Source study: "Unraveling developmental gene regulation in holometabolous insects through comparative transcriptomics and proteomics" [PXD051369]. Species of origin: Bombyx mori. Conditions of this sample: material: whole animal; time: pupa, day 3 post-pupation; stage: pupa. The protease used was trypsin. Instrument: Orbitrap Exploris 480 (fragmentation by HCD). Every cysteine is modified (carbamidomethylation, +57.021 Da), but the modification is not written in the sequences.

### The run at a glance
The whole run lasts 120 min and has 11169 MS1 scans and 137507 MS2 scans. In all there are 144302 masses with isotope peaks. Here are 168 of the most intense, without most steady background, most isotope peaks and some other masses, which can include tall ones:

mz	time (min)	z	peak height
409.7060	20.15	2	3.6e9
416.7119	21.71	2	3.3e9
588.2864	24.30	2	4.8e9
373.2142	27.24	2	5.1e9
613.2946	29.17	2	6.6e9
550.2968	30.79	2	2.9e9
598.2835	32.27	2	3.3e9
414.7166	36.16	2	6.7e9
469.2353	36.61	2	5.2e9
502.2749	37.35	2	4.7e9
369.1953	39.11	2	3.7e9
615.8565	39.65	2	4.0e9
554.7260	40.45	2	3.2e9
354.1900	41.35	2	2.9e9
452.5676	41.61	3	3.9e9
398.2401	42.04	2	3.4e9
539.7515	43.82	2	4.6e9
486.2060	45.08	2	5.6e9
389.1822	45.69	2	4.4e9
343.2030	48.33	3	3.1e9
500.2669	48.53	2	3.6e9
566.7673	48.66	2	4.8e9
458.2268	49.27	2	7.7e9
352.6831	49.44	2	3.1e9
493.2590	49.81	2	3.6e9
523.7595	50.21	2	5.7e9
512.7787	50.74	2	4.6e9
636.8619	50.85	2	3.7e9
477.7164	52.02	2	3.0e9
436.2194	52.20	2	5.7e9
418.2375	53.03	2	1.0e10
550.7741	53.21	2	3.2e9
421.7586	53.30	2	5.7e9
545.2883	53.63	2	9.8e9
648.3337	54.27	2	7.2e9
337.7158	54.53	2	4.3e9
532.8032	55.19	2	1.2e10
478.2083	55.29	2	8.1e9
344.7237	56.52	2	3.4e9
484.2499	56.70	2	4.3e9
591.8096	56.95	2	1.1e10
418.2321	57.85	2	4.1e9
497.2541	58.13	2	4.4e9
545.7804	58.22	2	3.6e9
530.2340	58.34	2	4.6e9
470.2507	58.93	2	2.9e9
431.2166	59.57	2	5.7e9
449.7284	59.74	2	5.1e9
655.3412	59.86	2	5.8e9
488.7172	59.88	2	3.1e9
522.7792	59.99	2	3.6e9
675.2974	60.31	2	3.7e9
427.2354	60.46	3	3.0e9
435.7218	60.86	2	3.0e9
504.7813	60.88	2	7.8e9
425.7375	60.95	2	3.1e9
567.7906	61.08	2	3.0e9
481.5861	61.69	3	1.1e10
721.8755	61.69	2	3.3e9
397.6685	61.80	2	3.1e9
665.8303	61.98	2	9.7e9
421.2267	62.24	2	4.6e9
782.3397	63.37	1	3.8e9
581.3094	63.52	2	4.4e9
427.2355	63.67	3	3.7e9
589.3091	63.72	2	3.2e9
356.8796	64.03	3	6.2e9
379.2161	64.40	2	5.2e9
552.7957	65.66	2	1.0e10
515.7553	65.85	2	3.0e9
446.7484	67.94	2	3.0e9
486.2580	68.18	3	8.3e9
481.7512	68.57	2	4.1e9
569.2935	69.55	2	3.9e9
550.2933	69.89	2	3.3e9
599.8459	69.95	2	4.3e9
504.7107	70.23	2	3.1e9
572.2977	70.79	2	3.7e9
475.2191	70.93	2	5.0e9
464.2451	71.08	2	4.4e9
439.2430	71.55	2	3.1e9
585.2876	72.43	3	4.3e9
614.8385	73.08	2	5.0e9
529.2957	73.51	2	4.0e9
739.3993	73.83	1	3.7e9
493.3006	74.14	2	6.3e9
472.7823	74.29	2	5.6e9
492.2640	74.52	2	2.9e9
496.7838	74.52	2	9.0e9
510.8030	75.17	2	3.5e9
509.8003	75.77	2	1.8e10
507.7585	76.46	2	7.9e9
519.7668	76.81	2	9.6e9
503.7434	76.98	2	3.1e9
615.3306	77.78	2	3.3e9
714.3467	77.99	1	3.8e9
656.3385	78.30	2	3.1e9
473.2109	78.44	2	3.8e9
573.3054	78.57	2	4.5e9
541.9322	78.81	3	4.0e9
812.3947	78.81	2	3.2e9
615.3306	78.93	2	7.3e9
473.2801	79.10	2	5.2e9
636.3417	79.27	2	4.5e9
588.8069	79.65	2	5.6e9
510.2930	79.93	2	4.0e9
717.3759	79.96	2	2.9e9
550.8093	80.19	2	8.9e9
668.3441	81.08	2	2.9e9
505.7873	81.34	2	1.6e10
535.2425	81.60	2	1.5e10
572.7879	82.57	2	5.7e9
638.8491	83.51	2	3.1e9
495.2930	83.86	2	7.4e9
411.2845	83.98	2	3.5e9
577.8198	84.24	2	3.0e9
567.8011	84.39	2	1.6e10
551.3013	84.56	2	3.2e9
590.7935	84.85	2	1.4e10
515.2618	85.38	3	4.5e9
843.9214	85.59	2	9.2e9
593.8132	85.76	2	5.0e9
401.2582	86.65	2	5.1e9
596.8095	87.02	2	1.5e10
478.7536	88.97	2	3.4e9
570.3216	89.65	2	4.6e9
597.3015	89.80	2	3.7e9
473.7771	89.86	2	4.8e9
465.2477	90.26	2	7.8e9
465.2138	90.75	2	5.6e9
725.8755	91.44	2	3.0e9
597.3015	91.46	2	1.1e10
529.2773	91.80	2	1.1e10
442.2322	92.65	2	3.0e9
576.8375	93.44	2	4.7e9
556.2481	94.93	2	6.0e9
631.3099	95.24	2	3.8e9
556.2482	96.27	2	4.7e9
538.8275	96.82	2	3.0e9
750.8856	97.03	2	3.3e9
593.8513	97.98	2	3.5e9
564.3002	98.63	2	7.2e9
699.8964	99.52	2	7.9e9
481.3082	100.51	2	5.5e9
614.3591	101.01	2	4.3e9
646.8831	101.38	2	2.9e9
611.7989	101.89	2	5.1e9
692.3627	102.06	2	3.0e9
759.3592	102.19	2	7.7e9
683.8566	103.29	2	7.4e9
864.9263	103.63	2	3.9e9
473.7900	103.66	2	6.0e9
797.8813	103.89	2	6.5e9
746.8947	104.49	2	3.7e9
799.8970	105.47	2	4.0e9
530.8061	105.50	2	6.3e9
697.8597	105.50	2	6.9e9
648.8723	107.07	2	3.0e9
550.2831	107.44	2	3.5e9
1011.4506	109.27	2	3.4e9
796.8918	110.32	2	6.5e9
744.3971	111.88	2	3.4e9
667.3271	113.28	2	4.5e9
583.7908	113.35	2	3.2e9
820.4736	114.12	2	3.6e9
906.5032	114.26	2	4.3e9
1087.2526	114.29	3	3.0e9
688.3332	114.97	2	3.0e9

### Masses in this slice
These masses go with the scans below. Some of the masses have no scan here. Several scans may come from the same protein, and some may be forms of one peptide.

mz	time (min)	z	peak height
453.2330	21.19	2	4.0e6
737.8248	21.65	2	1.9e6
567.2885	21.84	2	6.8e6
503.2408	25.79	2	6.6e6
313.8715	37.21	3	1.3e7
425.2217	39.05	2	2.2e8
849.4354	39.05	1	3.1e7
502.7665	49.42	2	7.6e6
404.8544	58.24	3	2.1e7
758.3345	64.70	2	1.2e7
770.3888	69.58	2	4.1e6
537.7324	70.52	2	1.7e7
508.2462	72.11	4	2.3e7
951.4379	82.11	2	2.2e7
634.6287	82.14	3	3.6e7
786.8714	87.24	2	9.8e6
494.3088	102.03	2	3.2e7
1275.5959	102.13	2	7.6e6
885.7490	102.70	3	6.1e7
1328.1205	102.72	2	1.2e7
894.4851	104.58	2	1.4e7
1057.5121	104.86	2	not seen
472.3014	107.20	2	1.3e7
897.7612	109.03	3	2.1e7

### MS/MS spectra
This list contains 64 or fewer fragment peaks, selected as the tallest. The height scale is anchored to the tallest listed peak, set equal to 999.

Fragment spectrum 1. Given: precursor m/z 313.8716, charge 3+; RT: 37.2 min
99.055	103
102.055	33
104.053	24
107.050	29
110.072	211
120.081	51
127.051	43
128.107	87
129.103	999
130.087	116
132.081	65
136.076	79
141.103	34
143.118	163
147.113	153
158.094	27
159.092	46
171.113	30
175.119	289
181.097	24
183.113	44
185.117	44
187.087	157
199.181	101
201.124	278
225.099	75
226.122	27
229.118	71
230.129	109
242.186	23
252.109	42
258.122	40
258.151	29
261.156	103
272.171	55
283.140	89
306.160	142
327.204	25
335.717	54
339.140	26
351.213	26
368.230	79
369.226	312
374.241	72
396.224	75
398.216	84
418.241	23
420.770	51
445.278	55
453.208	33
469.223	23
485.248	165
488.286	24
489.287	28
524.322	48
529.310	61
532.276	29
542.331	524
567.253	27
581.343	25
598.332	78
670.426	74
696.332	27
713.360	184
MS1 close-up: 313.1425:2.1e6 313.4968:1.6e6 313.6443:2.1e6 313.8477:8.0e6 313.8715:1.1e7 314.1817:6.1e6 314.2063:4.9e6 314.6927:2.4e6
Best match: VGLKPAGGIK [firm]
Protein: deoxyribose-phosphate aldolase (A0A8R2AQK8)
Assigned peaks: {"a2": 129.103, "y1-NH3": 130.087, "y1": 147.113, "a3": 242.186, "internal PAGG": 283.140, "y7-NH3^2": 327.204, "y7^2": 335.717, "y4": 374.241, "internal PAGGI": 396.224, "y9^2": 420.770, "y5": 445.278, "y6": 542.331, "y7": 670.426}
Probably mixed in: LLDLSHNK, 3+, precursor 313.85. Ions: y2 261.156, y3 398.216, y4 485.248, y5 598.332, y6 713.360

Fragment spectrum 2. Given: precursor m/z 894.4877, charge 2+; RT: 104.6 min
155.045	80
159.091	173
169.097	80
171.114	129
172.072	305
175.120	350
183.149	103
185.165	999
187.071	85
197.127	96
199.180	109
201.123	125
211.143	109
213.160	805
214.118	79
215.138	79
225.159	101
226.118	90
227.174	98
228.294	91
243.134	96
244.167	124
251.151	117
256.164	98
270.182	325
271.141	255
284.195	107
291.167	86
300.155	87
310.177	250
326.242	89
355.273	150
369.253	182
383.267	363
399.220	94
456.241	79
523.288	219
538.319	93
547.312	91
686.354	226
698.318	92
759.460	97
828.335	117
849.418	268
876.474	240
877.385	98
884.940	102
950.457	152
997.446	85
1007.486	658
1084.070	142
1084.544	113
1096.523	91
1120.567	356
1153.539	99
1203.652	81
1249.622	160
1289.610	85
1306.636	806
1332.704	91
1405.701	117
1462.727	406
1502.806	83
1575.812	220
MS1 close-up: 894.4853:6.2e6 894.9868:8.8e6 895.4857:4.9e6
Best match: VILGVGELGTYYNVYK [firm]
Protein: deoxyribose-phosphate aldolase (A0A8R2AQK8)
Assigned peaks: {"internal LG": 171.114, "a2": 185.165, "internal GE": 187.071, "internal IL-CO": 199.180, "b2": 213.160, "internal NV": 214.118, "internal EL-CO": 215.138, "internal IL": 227.174, "internal EL": 243.134, "internal LGV": 270.182, "internal ILG": 284.195, "internal GEL": 300.155, "y2": 310.177, "b3": 326.242, "a4": 355.273, "b4": 383.267, "y4": 523.288, "y5": 686.354, "y6": 849.418, "y7": 950.457, "y8": 1007.486, "y9": 1120.567, "y10": 1249.622, "y11-NH3": 1289.610, "y11": 1306.636, "y12": 1405.701, "y13": 1462.727, "y14": 1575.812}

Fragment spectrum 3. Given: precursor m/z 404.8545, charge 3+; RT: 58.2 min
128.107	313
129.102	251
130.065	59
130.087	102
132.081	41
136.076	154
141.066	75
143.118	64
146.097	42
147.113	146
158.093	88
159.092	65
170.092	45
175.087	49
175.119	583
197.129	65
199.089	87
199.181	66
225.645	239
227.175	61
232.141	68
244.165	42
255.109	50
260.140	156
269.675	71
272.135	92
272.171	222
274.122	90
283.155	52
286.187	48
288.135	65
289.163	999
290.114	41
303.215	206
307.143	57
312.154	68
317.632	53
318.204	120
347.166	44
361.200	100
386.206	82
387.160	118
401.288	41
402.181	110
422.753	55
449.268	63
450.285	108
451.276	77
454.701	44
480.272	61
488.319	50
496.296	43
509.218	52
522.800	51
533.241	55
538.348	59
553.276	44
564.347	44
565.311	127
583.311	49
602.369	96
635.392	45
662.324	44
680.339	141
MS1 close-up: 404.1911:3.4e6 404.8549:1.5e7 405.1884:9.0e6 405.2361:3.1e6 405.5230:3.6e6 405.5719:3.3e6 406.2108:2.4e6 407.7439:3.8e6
Best match: GT(-h2o)FNMDDFKR [fair] / GTFNMD(-h2o)DFKR [speculative]
Localization is not certain.
Protein: Elongation factor 1-gamma (692391, A0A8R2DL95), if the peptide is right
Assigned peaks (top candidate): {"b2": 141.066, "y1-NH3": 158.093, "y1": 175.119, "y3^2": 225.645, "a3": 260.140, "y2-NH3": 286.187, "b3": 288.135, "y2": 303.215, "b4": 402.181, "y3": 450.285, "y7-NH3^2": 454.701, "y4": 565.311, "y5-H2O": 662.324, "y5": 680.339}

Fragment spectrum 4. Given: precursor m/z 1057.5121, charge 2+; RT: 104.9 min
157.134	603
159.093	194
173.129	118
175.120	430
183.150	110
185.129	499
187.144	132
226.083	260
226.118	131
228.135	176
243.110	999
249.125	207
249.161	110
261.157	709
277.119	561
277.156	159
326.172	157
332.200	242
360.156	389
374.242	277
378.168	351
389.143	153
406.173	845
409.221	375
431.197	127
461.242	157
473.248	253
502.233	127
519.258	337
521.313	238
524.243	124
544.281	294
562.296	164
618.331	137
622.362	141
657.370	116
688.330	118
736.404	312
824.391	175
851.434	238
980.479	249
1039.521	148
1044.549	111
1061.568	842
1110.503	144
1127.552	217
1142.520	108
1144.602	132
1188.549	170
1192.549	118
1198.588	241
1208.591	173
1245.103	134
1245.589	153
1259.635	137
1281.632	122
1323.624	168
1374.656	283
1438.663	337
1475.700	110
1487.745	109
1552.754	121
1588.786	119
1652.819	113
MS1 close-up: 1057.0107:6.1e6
Best match: AIFETIDDM(ox)PLDNTFINK with an M+1 precursor [firm]
Protein: deoxyribose-phosphate aldolase (A0A8R2AQK8)
Assigned peaks: {"a2": 157.134, "b2": 185.129, "y2": 261.157, "internal PLD": 326.172, "b3": 332.200, "internal FET-H2O": 360.156, "y3": 374.242, "internal FET": 378.168, "b4": 461.242, "y4": 521.313, "b5-H2O": 544.281, "b5": 562.296, "y5": 622.362, "b6-H2O": 657.370, "internal PLDNTF": 688.330, "y6": 736.404, "y7": 851.434, "y9-NH3": 1044.549, "y9": 1061.568, "y10-CH4SO": 1144.602, "y10": 1208.591, "y11-CH4SO": 1259.635, "y11": 1323.624, "y12-CH4SO": 1374.656, "y12": 1438.663, "y13-CH4SO": 1487.745, "y14-CH4SO": 1588.786}

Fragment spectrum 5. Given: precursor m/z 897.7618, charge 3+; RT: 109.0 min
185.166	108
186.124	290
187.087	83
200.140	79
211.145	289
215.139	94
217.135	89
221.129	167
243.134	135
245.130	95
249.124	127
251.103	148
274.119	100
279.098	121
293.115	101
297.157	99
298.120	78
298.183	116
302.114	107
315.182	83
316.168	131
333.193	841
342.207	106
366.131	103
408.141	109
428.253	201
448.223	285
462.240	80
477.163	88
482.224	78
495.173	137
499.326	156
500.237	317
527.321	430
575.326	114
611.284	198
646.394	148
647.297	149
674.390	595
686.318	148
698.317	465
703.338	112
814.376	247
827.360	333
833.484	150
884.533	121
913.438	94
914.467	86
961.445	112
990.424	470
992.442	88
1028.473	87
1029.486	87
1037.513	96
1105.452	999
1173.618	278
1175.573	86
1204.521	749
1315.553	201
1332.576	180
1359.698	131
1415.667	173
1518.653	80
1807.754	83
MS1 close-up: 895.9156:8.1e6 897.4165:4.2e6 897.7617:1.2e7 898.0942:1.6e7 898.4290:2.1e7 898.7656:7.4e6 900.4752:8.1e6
Best match: GKELVFPLSSDWQVDYESYDWK [firm]
Protein: Elongation factor 1-gamma (692391, A0A8R2DL95)
Assigned peaks: {"b2": 186.124, "internal PL": 211.145, "internal EL-CO": 215.139, "internal FP-CO": 217.135, "internal EL": 243.134, "internal FP": 245.130, "internal SY": 251.103, "internal DW-CO": 274.119, "internal DY": 279.098, "internal YE": 293.115, "b3-H2O": 297.157, "internal DW": 302.114, "y2-H2O": 315.182, "y2-NH3": 316.168, "y2": 333.193, "internal ELV": 342.207, "internal SYD": 366.131, "internal DYE": 408.141, "b4": 428.253, "y3": 448.223, "internal DYES": 495.173, "a5": 499.326, "internal PLSSD": 500.237, "b5": 527.321, "y4": 611.284, "a6": 646.394, "b6": 674.390, "internal PLSSDW": 686.318, "y5": 698.317, "y6": 827.360, "b8": 884.533, "y7": 990.424, "y8": 1105.452, "b11": 1173.618, "y9": 1204.521, "y10-NH3": 1315.553, "y10": 1332.576, "b12": 1359.698, "y11": 1518.653, "y14": 1807.754}

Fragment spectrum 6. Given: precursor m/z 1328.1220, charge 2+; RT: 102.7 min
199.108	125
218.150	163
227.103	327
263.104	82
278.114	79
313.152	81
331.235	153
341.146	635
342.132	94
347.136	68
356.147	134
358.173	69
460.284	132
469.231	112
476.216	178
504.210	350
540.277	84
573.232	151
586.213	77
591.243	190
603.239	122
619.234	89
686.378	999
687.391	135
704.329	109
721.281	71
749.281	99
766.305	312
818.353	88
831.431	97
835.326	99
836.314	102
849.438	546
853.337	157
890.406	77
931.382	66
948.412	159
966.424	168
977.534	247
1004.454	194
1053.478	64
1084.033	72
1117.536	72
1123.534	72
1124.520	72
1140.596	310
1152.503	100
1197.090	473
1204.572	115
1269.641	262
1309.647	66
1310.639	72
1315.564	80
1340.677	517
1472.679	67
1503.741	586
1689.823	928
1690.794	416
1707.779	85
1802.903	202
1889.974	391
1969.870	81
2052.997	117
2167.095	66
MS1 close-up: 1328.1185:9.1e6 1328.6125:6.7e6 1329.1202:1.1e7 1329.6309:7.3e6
Best match: FDPENYSIWYAEYKYPEELAK [firm]
Protein: Elongation factor 1-gamma (692391, A0A8R2DL95)
Assigned peaks: {"internal PE-CO": 199.108, "y2": 218.150, "internal PE": 227.103, "b2": 263.104, "internal NY": 278.114, "y3": 331.235, "internal PEN": 341.146, "internal DPE": 342.132, "internal PEE": 356.147, "internal PEEL": 469.231, "internal PENY": 504.210, "b5-NH3": 586.213, "internal PENYS": 591.243, "b5": 603.239, "y6": 686.378, "internal PENYSI": 704.329, "b6-NH3": 749.281, "b6": 766.305, "y7-H2O": 831.431, "b7-H2O": 835.326, "b7-NH3": 836.314, "y7": 849.438, "b7": 853.337, "b8-H2O": 948.412, "b8": 966.424, "y8": 977.534, "y17^2": 1084.033, "y9": 1140.596, "b9": 1152.503, "y10": 1269.641, "b10": 1315.564, "y11": 1340.677, "y12": 1503.741, "y13": 1689.823, "y14": 1802.903, "b15": 1969.870, "y16": 2052.997}

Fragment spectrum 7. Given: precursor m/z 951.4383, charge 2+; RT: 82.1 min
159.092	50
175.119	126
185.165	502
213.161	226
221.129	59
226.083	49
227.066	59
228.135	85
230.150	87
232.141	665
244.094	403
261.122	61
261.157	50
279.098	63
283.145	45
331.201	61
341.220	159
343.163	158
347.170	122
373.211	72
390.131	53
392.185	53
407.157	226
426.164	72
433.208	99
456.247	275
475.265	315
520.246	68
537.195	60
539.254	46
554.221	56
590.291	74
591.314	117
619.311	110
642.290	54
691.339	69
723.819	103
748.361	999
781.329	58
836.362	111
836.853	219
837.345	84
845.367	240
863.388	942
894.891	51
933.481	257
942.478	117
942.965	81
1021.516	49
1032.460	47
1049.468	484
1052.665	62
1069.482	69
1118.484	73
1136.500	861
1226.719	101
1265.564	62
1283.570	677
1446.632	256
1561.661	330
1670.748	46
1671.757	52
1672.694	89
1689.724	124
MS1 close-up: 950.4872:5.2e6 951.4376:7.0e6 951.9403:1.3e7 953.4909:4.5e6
Best match: LVQDYFSWN(deam)GTDKDGR [firm]
Protein: Elongation factor 1-gamma (692391, A0A8R2DL95)
Assigned peaks: {"imm. W": 159.092, "y1": 175.119, "a2": 185.165, "b2": 213.161, "internal VQ": 228.135, "y2": 232.141, "internal QD": 244.094, "internal DY": 279.098, "b3": 341.220, "internal VQD": 343.163, "y3": 347.170, "internal QDY": 407.157, "internal DYF": 426.164, "b4": 456.247, "y4": 475.265, "y5": 590.291, "a5": 591.314, "b5": 619.311, "y11^2": 642.290, "y6": 691.339, "y12^2": 723.819, "y7": 748.361, "y13^2": 781.329, "y14-H2O^2": 836.362, "y14-NH3^2": 836.853, "y14^2": 845.367, "y8": 863.388, "y15^2": 894.891, "y9": 1049.468, "y10-H2O": 1118.484, "y10": 1136.500, "y11-H2O": 1265.564, "y11": 1283.570, "y12": 1446.632, "y13": 1561.661, "b14": 1670.748, "b14 iso1": 1671.757, "y14-NH3": 1672.694, "y14": 1689.724}

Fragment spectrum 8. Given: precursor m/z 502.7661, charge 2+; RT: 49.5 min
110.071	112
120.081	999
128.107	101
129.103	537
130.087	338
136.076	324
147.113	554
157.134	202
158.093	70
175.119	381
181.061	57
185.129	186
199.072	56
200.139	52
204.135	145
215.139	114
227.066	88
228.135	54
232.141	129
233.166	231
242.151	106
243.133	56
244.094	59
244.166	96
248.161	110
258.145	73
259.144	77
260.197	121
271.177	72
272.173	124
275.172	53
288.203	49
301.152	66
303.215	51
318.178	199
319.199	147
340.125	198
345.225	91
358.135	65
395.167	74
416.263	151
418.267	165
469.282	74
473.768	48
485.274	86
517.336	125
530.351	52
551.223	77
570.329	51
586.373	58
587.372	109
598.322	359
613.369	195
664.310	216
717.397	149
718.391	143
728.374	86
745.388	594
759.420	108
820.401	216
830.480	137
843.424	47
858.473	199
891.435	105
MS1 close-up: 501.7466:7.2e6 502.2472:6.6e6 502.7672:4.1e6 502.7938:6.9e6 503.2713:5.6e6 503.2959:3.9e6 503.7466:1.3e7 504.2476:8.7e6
Best match: LAGVLECSR [good]
Protein: ABC-type xenobiotic transporter (A0A8R1WGM1)
Assigned peaks: {"a2": 157.134, "y1-NH3": 158.093, "y1": 175.119, "b2": 185.129, "b3": 242.151, "y4": 551.223, "y5": 664.310, "y7": 820.401, "y8": 891.435}

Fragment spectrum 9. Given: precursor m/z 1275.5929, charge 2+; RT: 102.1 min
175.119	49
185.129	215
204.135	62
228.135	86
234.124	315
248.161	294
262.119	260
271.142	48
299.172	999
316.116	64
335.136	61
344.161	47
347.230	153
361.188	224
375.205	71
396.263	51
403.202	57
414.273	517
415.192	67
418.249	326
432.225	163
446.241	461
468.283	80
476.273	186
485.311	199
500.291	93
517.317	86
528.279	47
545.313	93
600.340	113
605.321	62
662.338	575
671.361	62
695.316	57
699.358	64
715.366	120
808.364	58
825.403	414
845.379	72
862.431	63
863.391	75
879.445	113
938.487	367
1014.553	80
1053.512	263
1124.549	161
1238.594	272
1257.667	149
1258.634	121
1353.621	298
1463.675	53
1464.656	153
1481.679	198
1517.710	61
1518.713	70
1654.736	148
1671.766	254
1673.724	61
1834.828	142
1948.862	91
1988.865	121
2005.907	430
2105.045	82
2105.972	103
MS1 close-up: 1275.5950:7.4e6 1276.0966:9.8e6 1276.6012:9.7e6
Best match: unassigned

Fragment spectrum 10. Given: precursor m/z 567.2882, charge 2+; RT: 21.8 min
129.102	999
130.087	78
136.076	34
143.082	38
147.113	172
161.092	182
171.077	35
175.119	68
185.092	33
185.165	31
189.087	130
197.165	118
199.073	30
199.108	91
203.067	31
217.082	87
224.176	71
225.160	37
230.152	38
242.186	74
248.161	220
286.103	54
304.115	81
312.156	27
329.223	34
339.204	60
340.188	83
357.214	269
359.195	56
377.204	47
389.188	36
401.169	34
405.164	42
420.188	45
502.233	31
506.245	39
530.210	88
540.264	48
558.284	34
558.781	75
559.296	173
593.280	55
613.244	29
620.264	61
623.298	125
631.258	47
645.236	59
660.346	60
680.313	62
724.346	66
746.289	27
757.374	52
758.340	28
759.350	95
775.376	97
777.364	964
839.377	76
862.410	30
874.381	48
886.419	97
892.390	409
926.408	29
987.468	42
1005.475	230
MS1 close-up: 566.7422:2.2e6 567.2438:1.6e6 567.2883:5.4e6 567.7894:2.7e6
Best match: KLDPSSEETK [firm]
Protein: Elongation factor 1-gamma (692391, A0A8R2DL95)
Assigned peaks: {"y1-H2O": 129.102, "y1-NH3": 130.087, "y1": 147.113, "internal PS": 185.092, "internal SE-CO": 189.087, "internal SE-H2O": 199.073, "internal SE": 217.082, "b2-H2O": 224.176, "b2-NH3": 225.160, "y2-H2O": 230.152, "b2": 242.186, "y2": 248.161, "internal SSE-H2O": 286.103, "internal SSE": 304.115, "a3": 329.223, "b3-H2O": 339.204, "b3-NH3": 340.188, "b3": 357.214, "y3-H2O": 359.195, "y3": 377.204, "y7^2": 389.188, "internal PSSE": 401.169, "y4": 506.245, "internal PSSEE": 530.210, "precursor-H2O^2": 558.284, "precursor-NH3^2": 558.781, "y5": 593.280, "internal PSSEET": 631.258, "y6": 680.313, "b7": 757.374, "y7-H2O": 759.350, "y7": 777.364, "y8-H2O": 874.381, "b8": 886.419, "y8": 892.390, "b9": 987.468, "y9": 1005.475}

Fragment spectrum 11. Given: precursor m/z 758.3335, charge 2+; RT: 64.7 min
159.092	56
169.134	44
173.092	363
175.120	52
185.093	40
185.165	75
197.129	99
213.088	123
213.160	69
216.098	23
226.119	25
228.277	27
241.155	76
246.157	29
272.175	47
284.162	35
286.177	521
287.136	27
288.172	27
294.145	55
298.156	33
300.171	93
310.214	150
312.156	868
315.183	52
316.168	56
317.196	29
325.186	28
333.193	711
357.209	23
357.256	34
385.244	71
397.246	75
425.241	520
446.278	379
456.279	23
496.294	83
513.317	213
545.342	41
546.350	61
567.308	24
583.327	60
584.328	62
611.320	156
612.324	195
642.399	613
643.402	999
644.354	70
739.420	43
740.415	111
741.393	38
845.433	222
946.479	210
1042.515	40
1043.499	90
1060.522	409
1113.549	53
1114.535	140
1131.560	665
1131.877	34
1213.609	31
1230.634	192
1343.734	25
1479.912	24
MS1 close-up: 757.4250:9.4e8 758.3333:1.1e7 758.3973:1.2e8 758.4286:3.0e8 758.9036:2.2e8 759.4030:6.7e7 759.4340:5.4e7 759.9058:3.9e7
Best match: unknown

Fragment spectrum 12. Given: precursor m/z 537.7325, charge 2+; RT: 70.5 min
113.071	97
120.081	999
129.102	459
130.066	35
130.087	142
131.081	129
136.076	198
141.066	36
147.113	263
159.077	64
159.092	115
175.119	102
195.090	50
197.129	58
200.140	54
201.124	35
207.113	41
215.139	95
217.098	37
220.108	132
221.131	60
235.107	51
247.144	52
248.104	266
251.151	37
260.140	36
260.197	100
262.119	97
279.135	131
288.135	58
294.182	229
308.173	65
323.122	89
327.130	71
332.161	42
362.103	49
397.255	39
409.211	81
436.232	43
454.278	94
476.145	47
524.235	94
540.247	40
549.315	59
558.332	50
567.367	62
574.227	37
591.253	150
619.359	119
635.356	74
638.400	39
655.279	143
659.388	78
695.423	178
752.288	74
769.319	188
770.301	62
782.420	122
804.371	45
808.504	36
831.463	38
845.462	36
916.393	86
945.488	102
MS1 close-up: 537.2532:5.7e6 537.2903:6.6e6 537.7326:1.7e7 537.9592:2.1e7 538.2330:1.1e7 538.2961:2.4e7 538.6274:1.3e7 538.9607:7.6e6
Best match: GTFNMDDFK [firm]
Protein: Elongation factor 1-gamma (692391, A0A8R2DL95)
Assigned peaks: {"imm. F": 120.081, "y1-H2O": 129.102, "y1-NH3": 130.087, "a2": 131.081, "b2-H2O": 141.066, "y1": 147.113, "b2": 159.077, "b3-H2O": 288.135, "y2": 294.182, "internal MDD": 362.103, "y3": 409.211, "internal NMDD": 476.145, "y4": 524.235, "y5": 655.279, "y6-NH3": 752.288, "y6": 769.319, "y7": 916.393}

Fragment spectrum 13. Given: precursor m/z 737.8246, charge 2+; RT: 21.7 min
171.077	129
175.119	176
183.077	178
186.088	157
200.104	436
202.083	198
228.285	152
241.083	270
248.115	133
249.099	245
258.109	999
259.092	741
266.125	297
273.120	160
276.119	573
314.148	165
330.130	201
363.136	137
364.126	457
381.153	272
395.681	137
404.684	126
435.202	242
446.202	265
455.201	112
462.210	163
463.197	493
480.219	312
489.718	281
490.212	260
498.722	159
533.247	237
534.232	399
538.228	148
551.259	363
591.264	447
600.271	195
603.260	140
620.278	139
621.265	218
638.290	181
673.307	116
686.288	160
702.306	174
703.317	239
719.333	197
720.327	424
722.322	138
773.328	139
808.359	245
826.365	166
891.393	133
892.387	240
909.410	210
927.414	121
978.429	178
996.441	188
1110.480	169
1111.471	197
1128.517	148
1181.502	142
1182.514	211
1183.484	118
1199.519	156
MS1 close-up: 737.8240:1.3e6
Best match: QHDVASTSTSNAQE [firm]
Protein: RING-type domain-containing protein (A0A8R2M0N5)
Assigned peaks: {"internal NA": 186.088, "internal AQ": 200.104, "internal SN": 202.083, "b2-H2O": 248.115, "b2-NH3": 249.099, "y2-H2O": 258.109, "y2-NH3": 259.092, "b2": 266.125, "internal SNA": 273.120, "y2": 276.119, "internal NAQ": 314.148, "y3-NH3": 330.130, "b3-H2O": 363.136, "b3-NH3": 364.126, "b3": 381.153, "b8-H2O^2": 404.684, "b9-H2O^2": 455.201, "b4-H2O": 462.210, "b4-NH3": 463.197, "b4": 480.219, "b10-H2O^2": 498.722, "b5-H2O": 533.247, "b5-NH3": 534.232, "b5": 551.259, "b12-H2O^2": 591.264, "b12^2": 600.271, "b6-H2O": 620.278, "b6-NH3": 621.265, "b6": 638.290, "b7-NH3": 722.322, "b8-H2O": 808.359, "b8": 826.365, "b9-H2O": 909.410, "b9": 927.414, "b10-H2O": 996.441, "b11-H2O": 1110.480, "b11-NH3": 1111.471, "b12-H2O": 1181.502, "b12-NH3": 1182.514, "b12": 1199.519}

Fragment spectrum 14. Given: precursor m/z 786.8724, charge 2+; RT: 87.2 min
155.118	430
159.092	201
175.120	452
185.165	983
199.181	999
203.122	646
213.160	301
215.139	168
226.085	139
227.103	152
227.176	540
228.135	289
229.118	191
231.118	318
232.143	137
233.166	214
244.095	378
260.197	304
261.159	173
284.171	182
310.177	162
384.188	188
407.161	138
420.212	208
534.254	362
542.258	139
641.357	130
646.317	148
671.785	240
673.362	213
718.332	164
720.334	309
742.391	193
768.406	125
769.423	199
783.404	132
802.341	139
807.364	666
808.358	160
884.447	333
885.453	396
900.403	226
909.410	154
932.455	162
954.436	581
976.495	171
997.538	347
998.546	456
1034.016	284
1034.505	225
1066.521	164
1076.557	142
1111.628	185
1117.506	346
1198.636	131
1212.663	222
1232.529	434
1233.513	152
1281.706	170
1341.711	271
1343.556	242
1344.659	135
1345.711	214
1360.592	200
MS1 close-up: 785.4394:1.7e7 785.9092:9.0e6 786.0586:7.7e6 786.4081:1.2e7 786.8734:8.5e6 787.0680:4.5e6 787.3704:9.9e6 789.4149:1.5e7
Against scan 7, this peptide measures about 329.13 Da lighter. Recurring here: scan 7's b2. Moved by the same mass: scan 7's y8 to 534.254 (y5 here), y9 to 720.334 (y6 here), y10 to 807.364 (y7 here), y11 to 954.436 (y8 here), y12 to 1117.506 (y9 here).
Best match: LVQDYFSWNGTDK [firm]
Protein: Elongation factor 1-gamma (692391, A0A8R2DL95)
Assigned peaks: {"imm. W": 159.092, "a2": 185.165, "b2": 213.160, "internal QDY": 407.161, "y4": 420.212, "y5": 534.254, "y11-H2O^2": 671.785, "y6": 720.334, "y7": 807.364, "y8": 954.436, "y9": 1117.506, "y10": 1232.529, "y11-NH3": 1343.556, "y11": 1360.592}
Probably mixed in: VMETLLTQIEEHK, 2+, precursor 785.91. Ions: b2 231.118, y2 284.171, y4 542.258, y6 783.404, y7 884.447, y8 997.538

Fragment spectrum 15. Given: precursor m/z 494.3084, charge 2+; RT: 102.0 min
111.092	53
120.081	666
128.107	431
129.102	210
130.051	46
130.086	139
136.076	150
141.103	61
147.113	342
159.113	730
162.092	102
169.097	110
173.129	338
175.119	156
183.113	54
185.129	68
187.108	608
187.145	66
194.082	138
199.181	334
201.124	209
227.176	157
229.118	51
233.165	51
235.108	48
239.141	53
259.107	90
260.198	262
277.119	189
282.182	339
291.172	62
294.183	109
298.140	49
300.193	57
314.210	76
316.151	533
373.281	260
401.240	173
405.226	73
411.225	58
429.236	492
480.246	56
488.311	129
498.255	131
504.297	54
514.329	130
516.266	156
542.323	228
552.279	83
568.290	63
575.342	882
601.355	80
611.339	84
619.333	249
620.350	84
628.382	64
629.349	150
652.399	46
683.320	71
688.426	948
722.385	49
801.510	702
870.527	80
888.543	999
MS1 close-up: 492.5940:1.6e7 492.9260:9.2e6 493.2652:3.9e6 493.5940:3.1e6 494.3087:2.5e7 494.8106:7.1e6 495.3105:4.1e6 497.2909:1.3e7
Best match: VSLISDLLK [firm]
Protein: ABC-type xenobiotic transporter (A0A8R1WGM1)
Assigned peaks: {"y1-H2O": 129.102, "y1-NH3": 130.086, "y1": 147.113, "a2": 159.113, "b2-H2O": 169.097, "internal SL-CO": 173.129, "internal SL-H2O": 183.113, "b2": 187.108, "internal LI-CO": 199.181, "internal SL": 201.124, "internal LI": 227.176, "internal DL": 229.118, "y2": 260.198, "b3-H2O": 282.182, "internal ISD-H2O": 298.140, "b3": 300.193, "internal SLI": 314.210, "internal ISD": 316.151, "y3": 373.281, "internal SLIS": 401.240, "internal LISD": 429.236, "y4": 488.311, "y5": 575.342, "y6": 688.426, "y7": 801.510, "y8-H2O": 870.527, "y8": 888.543}

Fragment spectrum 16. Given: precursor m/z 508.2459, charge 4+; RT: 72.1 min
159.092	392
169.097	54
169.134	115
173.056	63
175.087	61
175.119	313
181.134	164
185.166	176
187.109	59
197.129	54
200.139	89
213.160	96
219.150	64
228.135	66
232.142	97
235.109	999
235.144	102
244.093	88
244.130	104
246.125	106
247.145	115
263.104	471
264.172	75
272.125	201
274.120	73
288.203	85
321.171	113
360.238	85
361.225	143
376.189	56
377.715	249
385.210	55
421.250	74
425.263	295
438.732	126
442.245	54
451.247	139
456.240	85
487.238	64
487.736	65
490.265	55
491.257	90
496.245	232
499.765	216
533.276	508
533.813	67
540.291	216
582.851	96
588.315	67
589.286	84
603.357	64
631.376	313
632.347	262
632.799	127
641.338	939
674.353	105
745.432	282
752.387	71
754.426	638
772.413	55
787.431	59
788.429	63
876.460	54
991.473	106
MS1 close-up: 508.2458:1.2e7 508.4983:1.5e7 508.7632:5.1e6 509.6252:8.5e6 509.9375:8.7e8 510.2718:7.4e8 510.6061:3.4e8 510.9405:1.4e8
Compared with scan 7, this peptide measures about 128.09 Da heavier. Recurring here: that scan's b2 and b4. Shifted by that mass: scan 7's y2 to 360.238 (y3 here), y4 to 603.357 (y5 here), y7 to 876.460 (y8 here), y8 to 991.473 (y9 here).
Best match: LVQDYFSWN(deam)GTDKDGRK [firm]
Protein: Elongation factor 1-gamma (692391, A0A8R2DL95)
Assigned peaks: {"y4^3": 159.092, "a2": 185.166, "b2": 213.160, "y3": 360.238, "y8^2": 438.732, "b4": 456.240, "y9-H2O^2": 487.238, "y9-NH3^2": 487.736, "y9^2": 496.245, "y10^2": 589.286, "y5": 603.357, "y11^2": 632.799, "y8": 876.460, "y9": 991.473}

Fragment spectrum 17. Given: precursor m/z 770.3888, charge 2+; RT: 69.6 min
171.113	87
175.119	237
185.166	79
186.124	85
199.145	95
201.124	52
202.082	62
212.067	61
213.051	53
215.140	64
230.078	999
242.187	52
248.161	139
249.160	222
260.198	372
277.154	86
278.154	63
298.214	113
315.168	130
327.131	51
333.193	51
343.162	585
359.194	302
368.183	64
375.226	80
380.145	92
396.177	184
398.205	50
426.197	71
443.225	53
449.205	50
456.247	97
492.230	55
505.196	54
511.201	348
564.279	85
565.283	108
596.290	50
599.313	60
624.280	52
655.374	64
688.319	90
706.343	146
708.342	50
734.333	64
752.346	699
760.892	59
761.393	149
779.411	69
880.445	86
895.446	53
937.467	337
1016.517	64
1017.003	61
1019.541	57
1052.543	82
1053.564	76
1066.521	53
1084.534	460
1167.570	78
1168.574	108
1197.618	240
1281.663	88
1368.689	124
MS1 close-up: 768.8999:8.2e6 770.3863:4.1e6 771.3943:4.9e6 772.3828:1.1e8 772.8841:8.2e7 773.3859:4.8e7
Best match: DNILFGKPYDETK [firm]
Protein: ABC-type xenobiotic transporter (A0A8R1WGM1)
Assigned peaks: {"internal GK": 186.124, "a2": 202.082, "b2-H2O": 212.067, "b2-NH3": 213.051, "b2": 230.078, "y2": 248.161, "a3": 315.168, "internal FGK": 333.193, "b3": 343.162, "y3-H2O": 359.194, "b4": 456.247, "y4": 492.230, "internal PYDE": 505.196, "y10^2": 599.313, "y6-H2O": 734.333, "y6": 752.346, "y7": 880.445, "y8": 937.467, "y9-H2O": 1066.521, "y9": 1084.534, "y10": 1197.618}

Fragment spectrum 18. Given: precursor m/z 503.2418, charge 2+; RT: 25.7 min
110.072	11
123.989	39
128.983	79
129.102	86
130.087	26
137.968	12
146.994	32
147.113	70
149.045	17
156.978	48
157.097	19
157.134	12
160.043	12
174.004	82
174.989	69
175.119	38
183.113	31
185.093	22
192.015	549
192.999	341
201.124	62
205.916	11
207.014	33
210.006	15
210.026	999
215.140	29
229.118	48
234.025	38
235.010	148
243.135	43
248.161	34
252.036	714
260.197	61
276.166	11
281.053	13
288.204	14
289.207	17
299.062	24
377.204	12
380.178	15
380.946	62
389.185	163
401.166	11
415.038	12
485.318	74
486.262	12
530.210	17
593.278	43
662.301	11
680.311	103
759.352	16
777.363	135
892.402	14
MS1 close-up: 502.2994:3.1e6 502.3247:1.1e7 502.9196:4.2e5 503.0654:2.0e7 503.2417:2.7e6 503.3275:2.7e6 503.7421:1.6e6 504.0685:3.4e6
Relative to scan 10, the neutral mass is about 128.09 Da lighter. Recurring here: that scan's y1, y2, y3, y5, y6, y7 and y7^2. Shifted by that mass: that scan's b3 to 229.118 (b2 here).
Best match: LDPSSEETK [firm]
Protein: Elongation factor 1-gamma (692391, A0A8R2DL95)
Assigned peaks: {"y1-H2O": 129.102, "y1-NH3": 130.087, "y1": 147.113, "a2": 201.124, "b2": 229.118, "y2": 248.161, "y3": 377.204, "y7-H2O^2": 380.178, "y7^2": 389.185, "y5": 593.278, "y6-H2O": 662.301, "y6": 680.311, "y7-H2O": 759.352, "y7": 777.363}

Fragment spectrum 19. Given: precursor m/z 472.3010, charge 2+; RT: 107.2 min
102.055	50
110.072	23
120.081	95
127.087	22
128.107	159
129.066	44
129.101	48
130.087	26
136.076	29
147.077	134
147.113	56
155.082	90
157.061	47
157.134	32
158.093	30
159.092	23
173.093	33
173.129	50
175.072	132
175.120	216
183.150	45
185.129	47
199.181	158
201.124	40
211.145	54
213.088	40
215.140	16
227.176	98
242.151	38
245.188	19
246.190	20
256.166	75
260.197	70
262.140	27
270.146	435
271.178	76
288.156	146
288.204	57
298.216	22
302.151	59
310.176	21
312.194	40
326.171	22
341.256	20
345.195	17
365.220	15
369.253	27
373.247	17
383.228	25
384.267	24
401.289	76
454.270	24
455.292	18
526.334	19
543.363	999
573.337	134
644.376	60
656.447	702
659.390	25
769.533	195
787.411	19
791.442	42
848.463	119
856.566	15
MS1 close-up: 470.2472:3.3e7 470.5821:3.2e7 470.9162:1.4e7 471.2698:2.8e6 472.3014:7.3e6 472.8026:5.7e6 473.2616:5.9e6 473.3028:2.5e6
Best match: SSLLAALLR [firm]
Protein: ABC-type xenobiotic transporter (A0A8R1WGM1)
Assigned peaks: {"a2": 147.077, "b2-H2O": 157.061, "internal LA-CO": 157.134, "y1-NH3": 158.093, "internal SL-CO": 173.129, "b2": 175.072, "y1": 175.120, "internal LA": 185.129, "internal LL-CO": 199.181, "internal SL": 201.124, "internal LL": 227.176, "internal LAA": 256.166, "b3-H2O": 270.146, "y2-NH3": 271.178, "b3": 288.156, "y2": 288.204, "internal LLA": 298.216, "internal LLAA": 369.253, "b4-H2O": 383.228, "y3": 401.289, "b5-H2O": 454.270, "y5-NH3": 526.334, "y5": 543.363, "y6": 656.447, "y7": 769.533, "y8": 856.566}

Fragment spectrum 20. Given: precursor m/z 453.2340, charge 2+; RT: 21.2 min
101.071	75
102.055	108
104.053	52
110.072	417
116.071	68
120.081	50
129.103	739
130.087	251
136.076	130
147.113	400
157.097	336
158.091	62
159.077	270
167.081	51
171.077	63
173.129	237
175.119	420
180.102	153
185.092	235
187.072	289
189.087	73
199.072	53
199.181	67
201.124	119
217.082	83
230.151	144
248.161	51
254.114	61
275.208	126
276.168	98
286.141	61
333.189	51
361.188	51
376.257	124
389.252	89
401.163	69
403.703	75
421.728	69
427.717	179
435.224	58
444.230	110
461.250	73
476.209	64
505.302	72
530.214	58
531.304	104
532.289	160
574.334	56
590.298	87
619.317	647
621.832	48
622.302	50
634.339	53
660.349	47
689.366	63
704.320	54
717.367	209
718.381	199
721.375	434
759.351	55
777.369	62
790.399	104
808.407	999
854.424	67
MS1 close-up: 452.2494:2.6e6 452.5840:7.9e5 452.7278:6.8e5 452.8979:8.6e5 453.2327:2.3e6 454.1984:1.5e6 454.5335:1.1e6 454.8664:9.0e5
Best match: PSSEETKK [firm]
Protein: Elongation factor 1-gamma (692391, A0A8R2DL95)
Assigned peaks: {"imm. E": 102.055, "y1-H2O": 129.103, "y1-NH3": 130.087, "y1": 147.113, "a2": 157.097, "b2-H2O": 167.081, "b2": 185.092, "b3-H2O": 254.114, "y2": 275.208, "y6^2": 361.188, "y3": 376.257, "b4": 401.163, "precursor-H2O^2": 444.230, "y4": 505.302, "b5": 530.214, "y5": 634.339, "y6": 721.375, "b7": 759.351, "y7-H2O": 790.399, "y7": 808.407}

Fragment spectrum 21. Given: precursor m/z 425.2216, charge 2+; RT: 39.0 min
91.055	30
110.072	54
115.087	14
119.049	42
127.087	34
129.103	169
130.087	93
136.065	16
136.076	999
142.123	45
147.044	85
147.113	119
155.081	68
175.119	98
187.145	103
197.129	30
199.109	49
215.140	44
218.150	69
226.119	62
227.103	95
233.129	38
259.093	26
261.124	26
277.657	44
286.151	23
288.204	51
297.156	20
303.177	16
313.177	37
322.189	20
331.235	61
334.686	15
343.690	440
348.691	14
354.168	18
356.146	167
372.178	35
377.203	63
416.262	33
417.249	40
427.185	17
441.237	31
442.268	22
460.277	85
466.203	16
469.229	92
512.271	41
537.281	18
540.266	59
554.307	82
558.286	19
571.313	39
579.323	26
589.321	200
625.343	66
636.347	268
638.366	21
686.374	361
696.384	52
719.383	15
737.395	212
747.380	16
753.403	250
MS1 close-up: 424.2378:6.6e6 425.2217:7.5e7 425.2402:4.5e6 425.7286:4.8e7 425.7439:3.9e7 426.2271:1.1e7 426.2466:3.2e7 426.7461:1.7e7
Relative to scan 6, this peptide measures about 1805.80 Da lighter. Recurring here: that scan's y2, y3 and y6.
Best match: YPEELAK [firm]
Protein: Elongation factor 1-gamma (692391, A0A8R2DL95)
Assigned peaks: {"y1-H2O": 129.103, "y1-NH3": 130.087, "imm. Y": 136.076, "y1": 147.113, "internal PE-CO": 199.109, "y2": 218.150, "internal PE": 227.103, "a2": 233.129, "internal EE": 259.093, "b2": 261.124, "y3": 331.235, "y6-H2O^2": 334.686, "y6^2": 343.690, "internal EEL-H2O": 354.168, "internal PEE": 356.146, "internal EEL": 372.178, "y4-H2O": 442.268, "y4": 460.277, "internal PEEL": 469.229, "internal PEELA": 540.266, "y5-H2O": 571.313, "y5": 589.321, "y6": 686.374}

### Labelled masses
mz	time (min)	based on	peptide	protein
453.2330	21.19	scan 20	PSSEETKK	Elongation factor 1-gamma (A0A8R2DL95)
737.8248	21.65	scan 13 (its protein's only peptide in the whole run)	QHDVASTSTSNAQE	RING-type domain-containing protein (A0A8R2M0N5) (rests on one peptide)
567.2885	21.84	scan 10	KLDPSSEETK	Elongation factor 1-gamma (A0A8R2DL95)
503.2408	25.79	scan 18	LDPSSEETK	Elongation factor 1-gamma (A0A8R2DL95)
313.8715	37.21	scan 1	VGLKPAGGIK	deoxyribose-phosphate aldolase (A0A8R2AQK8)
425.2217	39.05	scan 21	YPEELAK	Elongation factor 1-gamma (A0A8R2DL95)
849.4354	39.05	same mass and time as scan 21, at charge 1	YPEELAK	Elongation factor 1-gamma (A0A8R2DL95)
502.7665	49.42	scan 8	LAGVLECSR	ABC-type xenobiotic transporter (A0A8R1WGM1)
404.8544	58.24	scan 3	GT(-h2o)FNMDDFKR (uncertain)	Elongation factor 1-gamma (A0A8R2DL95), if the peptide is right
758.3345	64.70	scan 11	not assigned	-
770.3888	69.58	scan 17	DNILFGKPYDETK	ABC-type xenobiotic transporter (A0A8R1WGM1)
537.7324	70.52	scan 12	GTFNMDDFK	Elongation factor 1-gamma (A0A8R2DL95)
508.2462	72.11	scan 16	LVQDYFSWN(deam)GTDKDGRK	Elongation factor 1-gamma (A0A8R2DL95)
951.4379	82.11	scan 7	LVQDYFSWN(deam)GTDKDGR	Elongation factor 1-gamma (A0A8R2DL95)
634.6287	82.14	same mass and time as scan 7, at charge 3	LVQDYFSWN(deam)GTDKDGR	Elongation factor 1-gamma (A0A8R2DL95)
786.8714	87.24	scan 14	LVQDYFSWNGTDK	Elongation factor 1-gamma (A0A8R2DL95)
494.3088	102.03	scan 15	VSLISDLLK	ABC-type xenobiotic transporter (A0A8R1WGM1)
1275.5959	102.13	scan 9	not assigned	-
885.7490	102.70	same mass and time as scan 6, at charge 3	FDPENYSIWYAEYKYPEELAK	Elongation factor 1-gamma (A0A8R2DL95)
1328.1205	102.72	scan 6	FDPENYSIWYAEYKYPEELAK	Elongation factor 1-gamma (A0A8R2DL95)
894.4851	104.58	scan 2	VILGVGELGTYYNVYK	deoxyribose-phosphate aldolase (A0A8R2AQK8)
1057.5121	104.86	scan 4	AIFETIDDM(ox)PLDNTFINK with an M+1 precursor	deoxyribose-phosphate aldolase (A0A8R2AQK8)
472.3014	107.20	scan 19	SSLLAALLR	ABC-type xenobiotic transporter (A0A8R1WGM1)
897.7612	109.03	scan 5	GKELVFPLSSDWQVDYESYDWK	Elongation factor 1-gamma (A0A8R2DL95)

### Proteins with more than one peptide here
- Scans 1, 2 and 4: 3 peptides of deoxyribose-phosphate aldolase (A0A8R2AQK8). These scans cover residues 4-21, 186-201 and 248-257 of its 307 residues.
- Scans 5, 6, 7, 10, 12, 14, 16, 18, 20 and 21: 10 peptides of Elongation factor 1-gamma (692391, A0A8R2DL95). These scans cover residues 319-327, 346-366 and 411-460 of its 468 residues. Scan 3 may belong here too.
- Scans 8, 15, 17 and 19: 4 peptides of ABC-type xenobiotic transporter (A0A8R1WGM1). These scans cover residues 520-528, 781-793, 1404-1412 and 1553-1561 of its 1594 residues.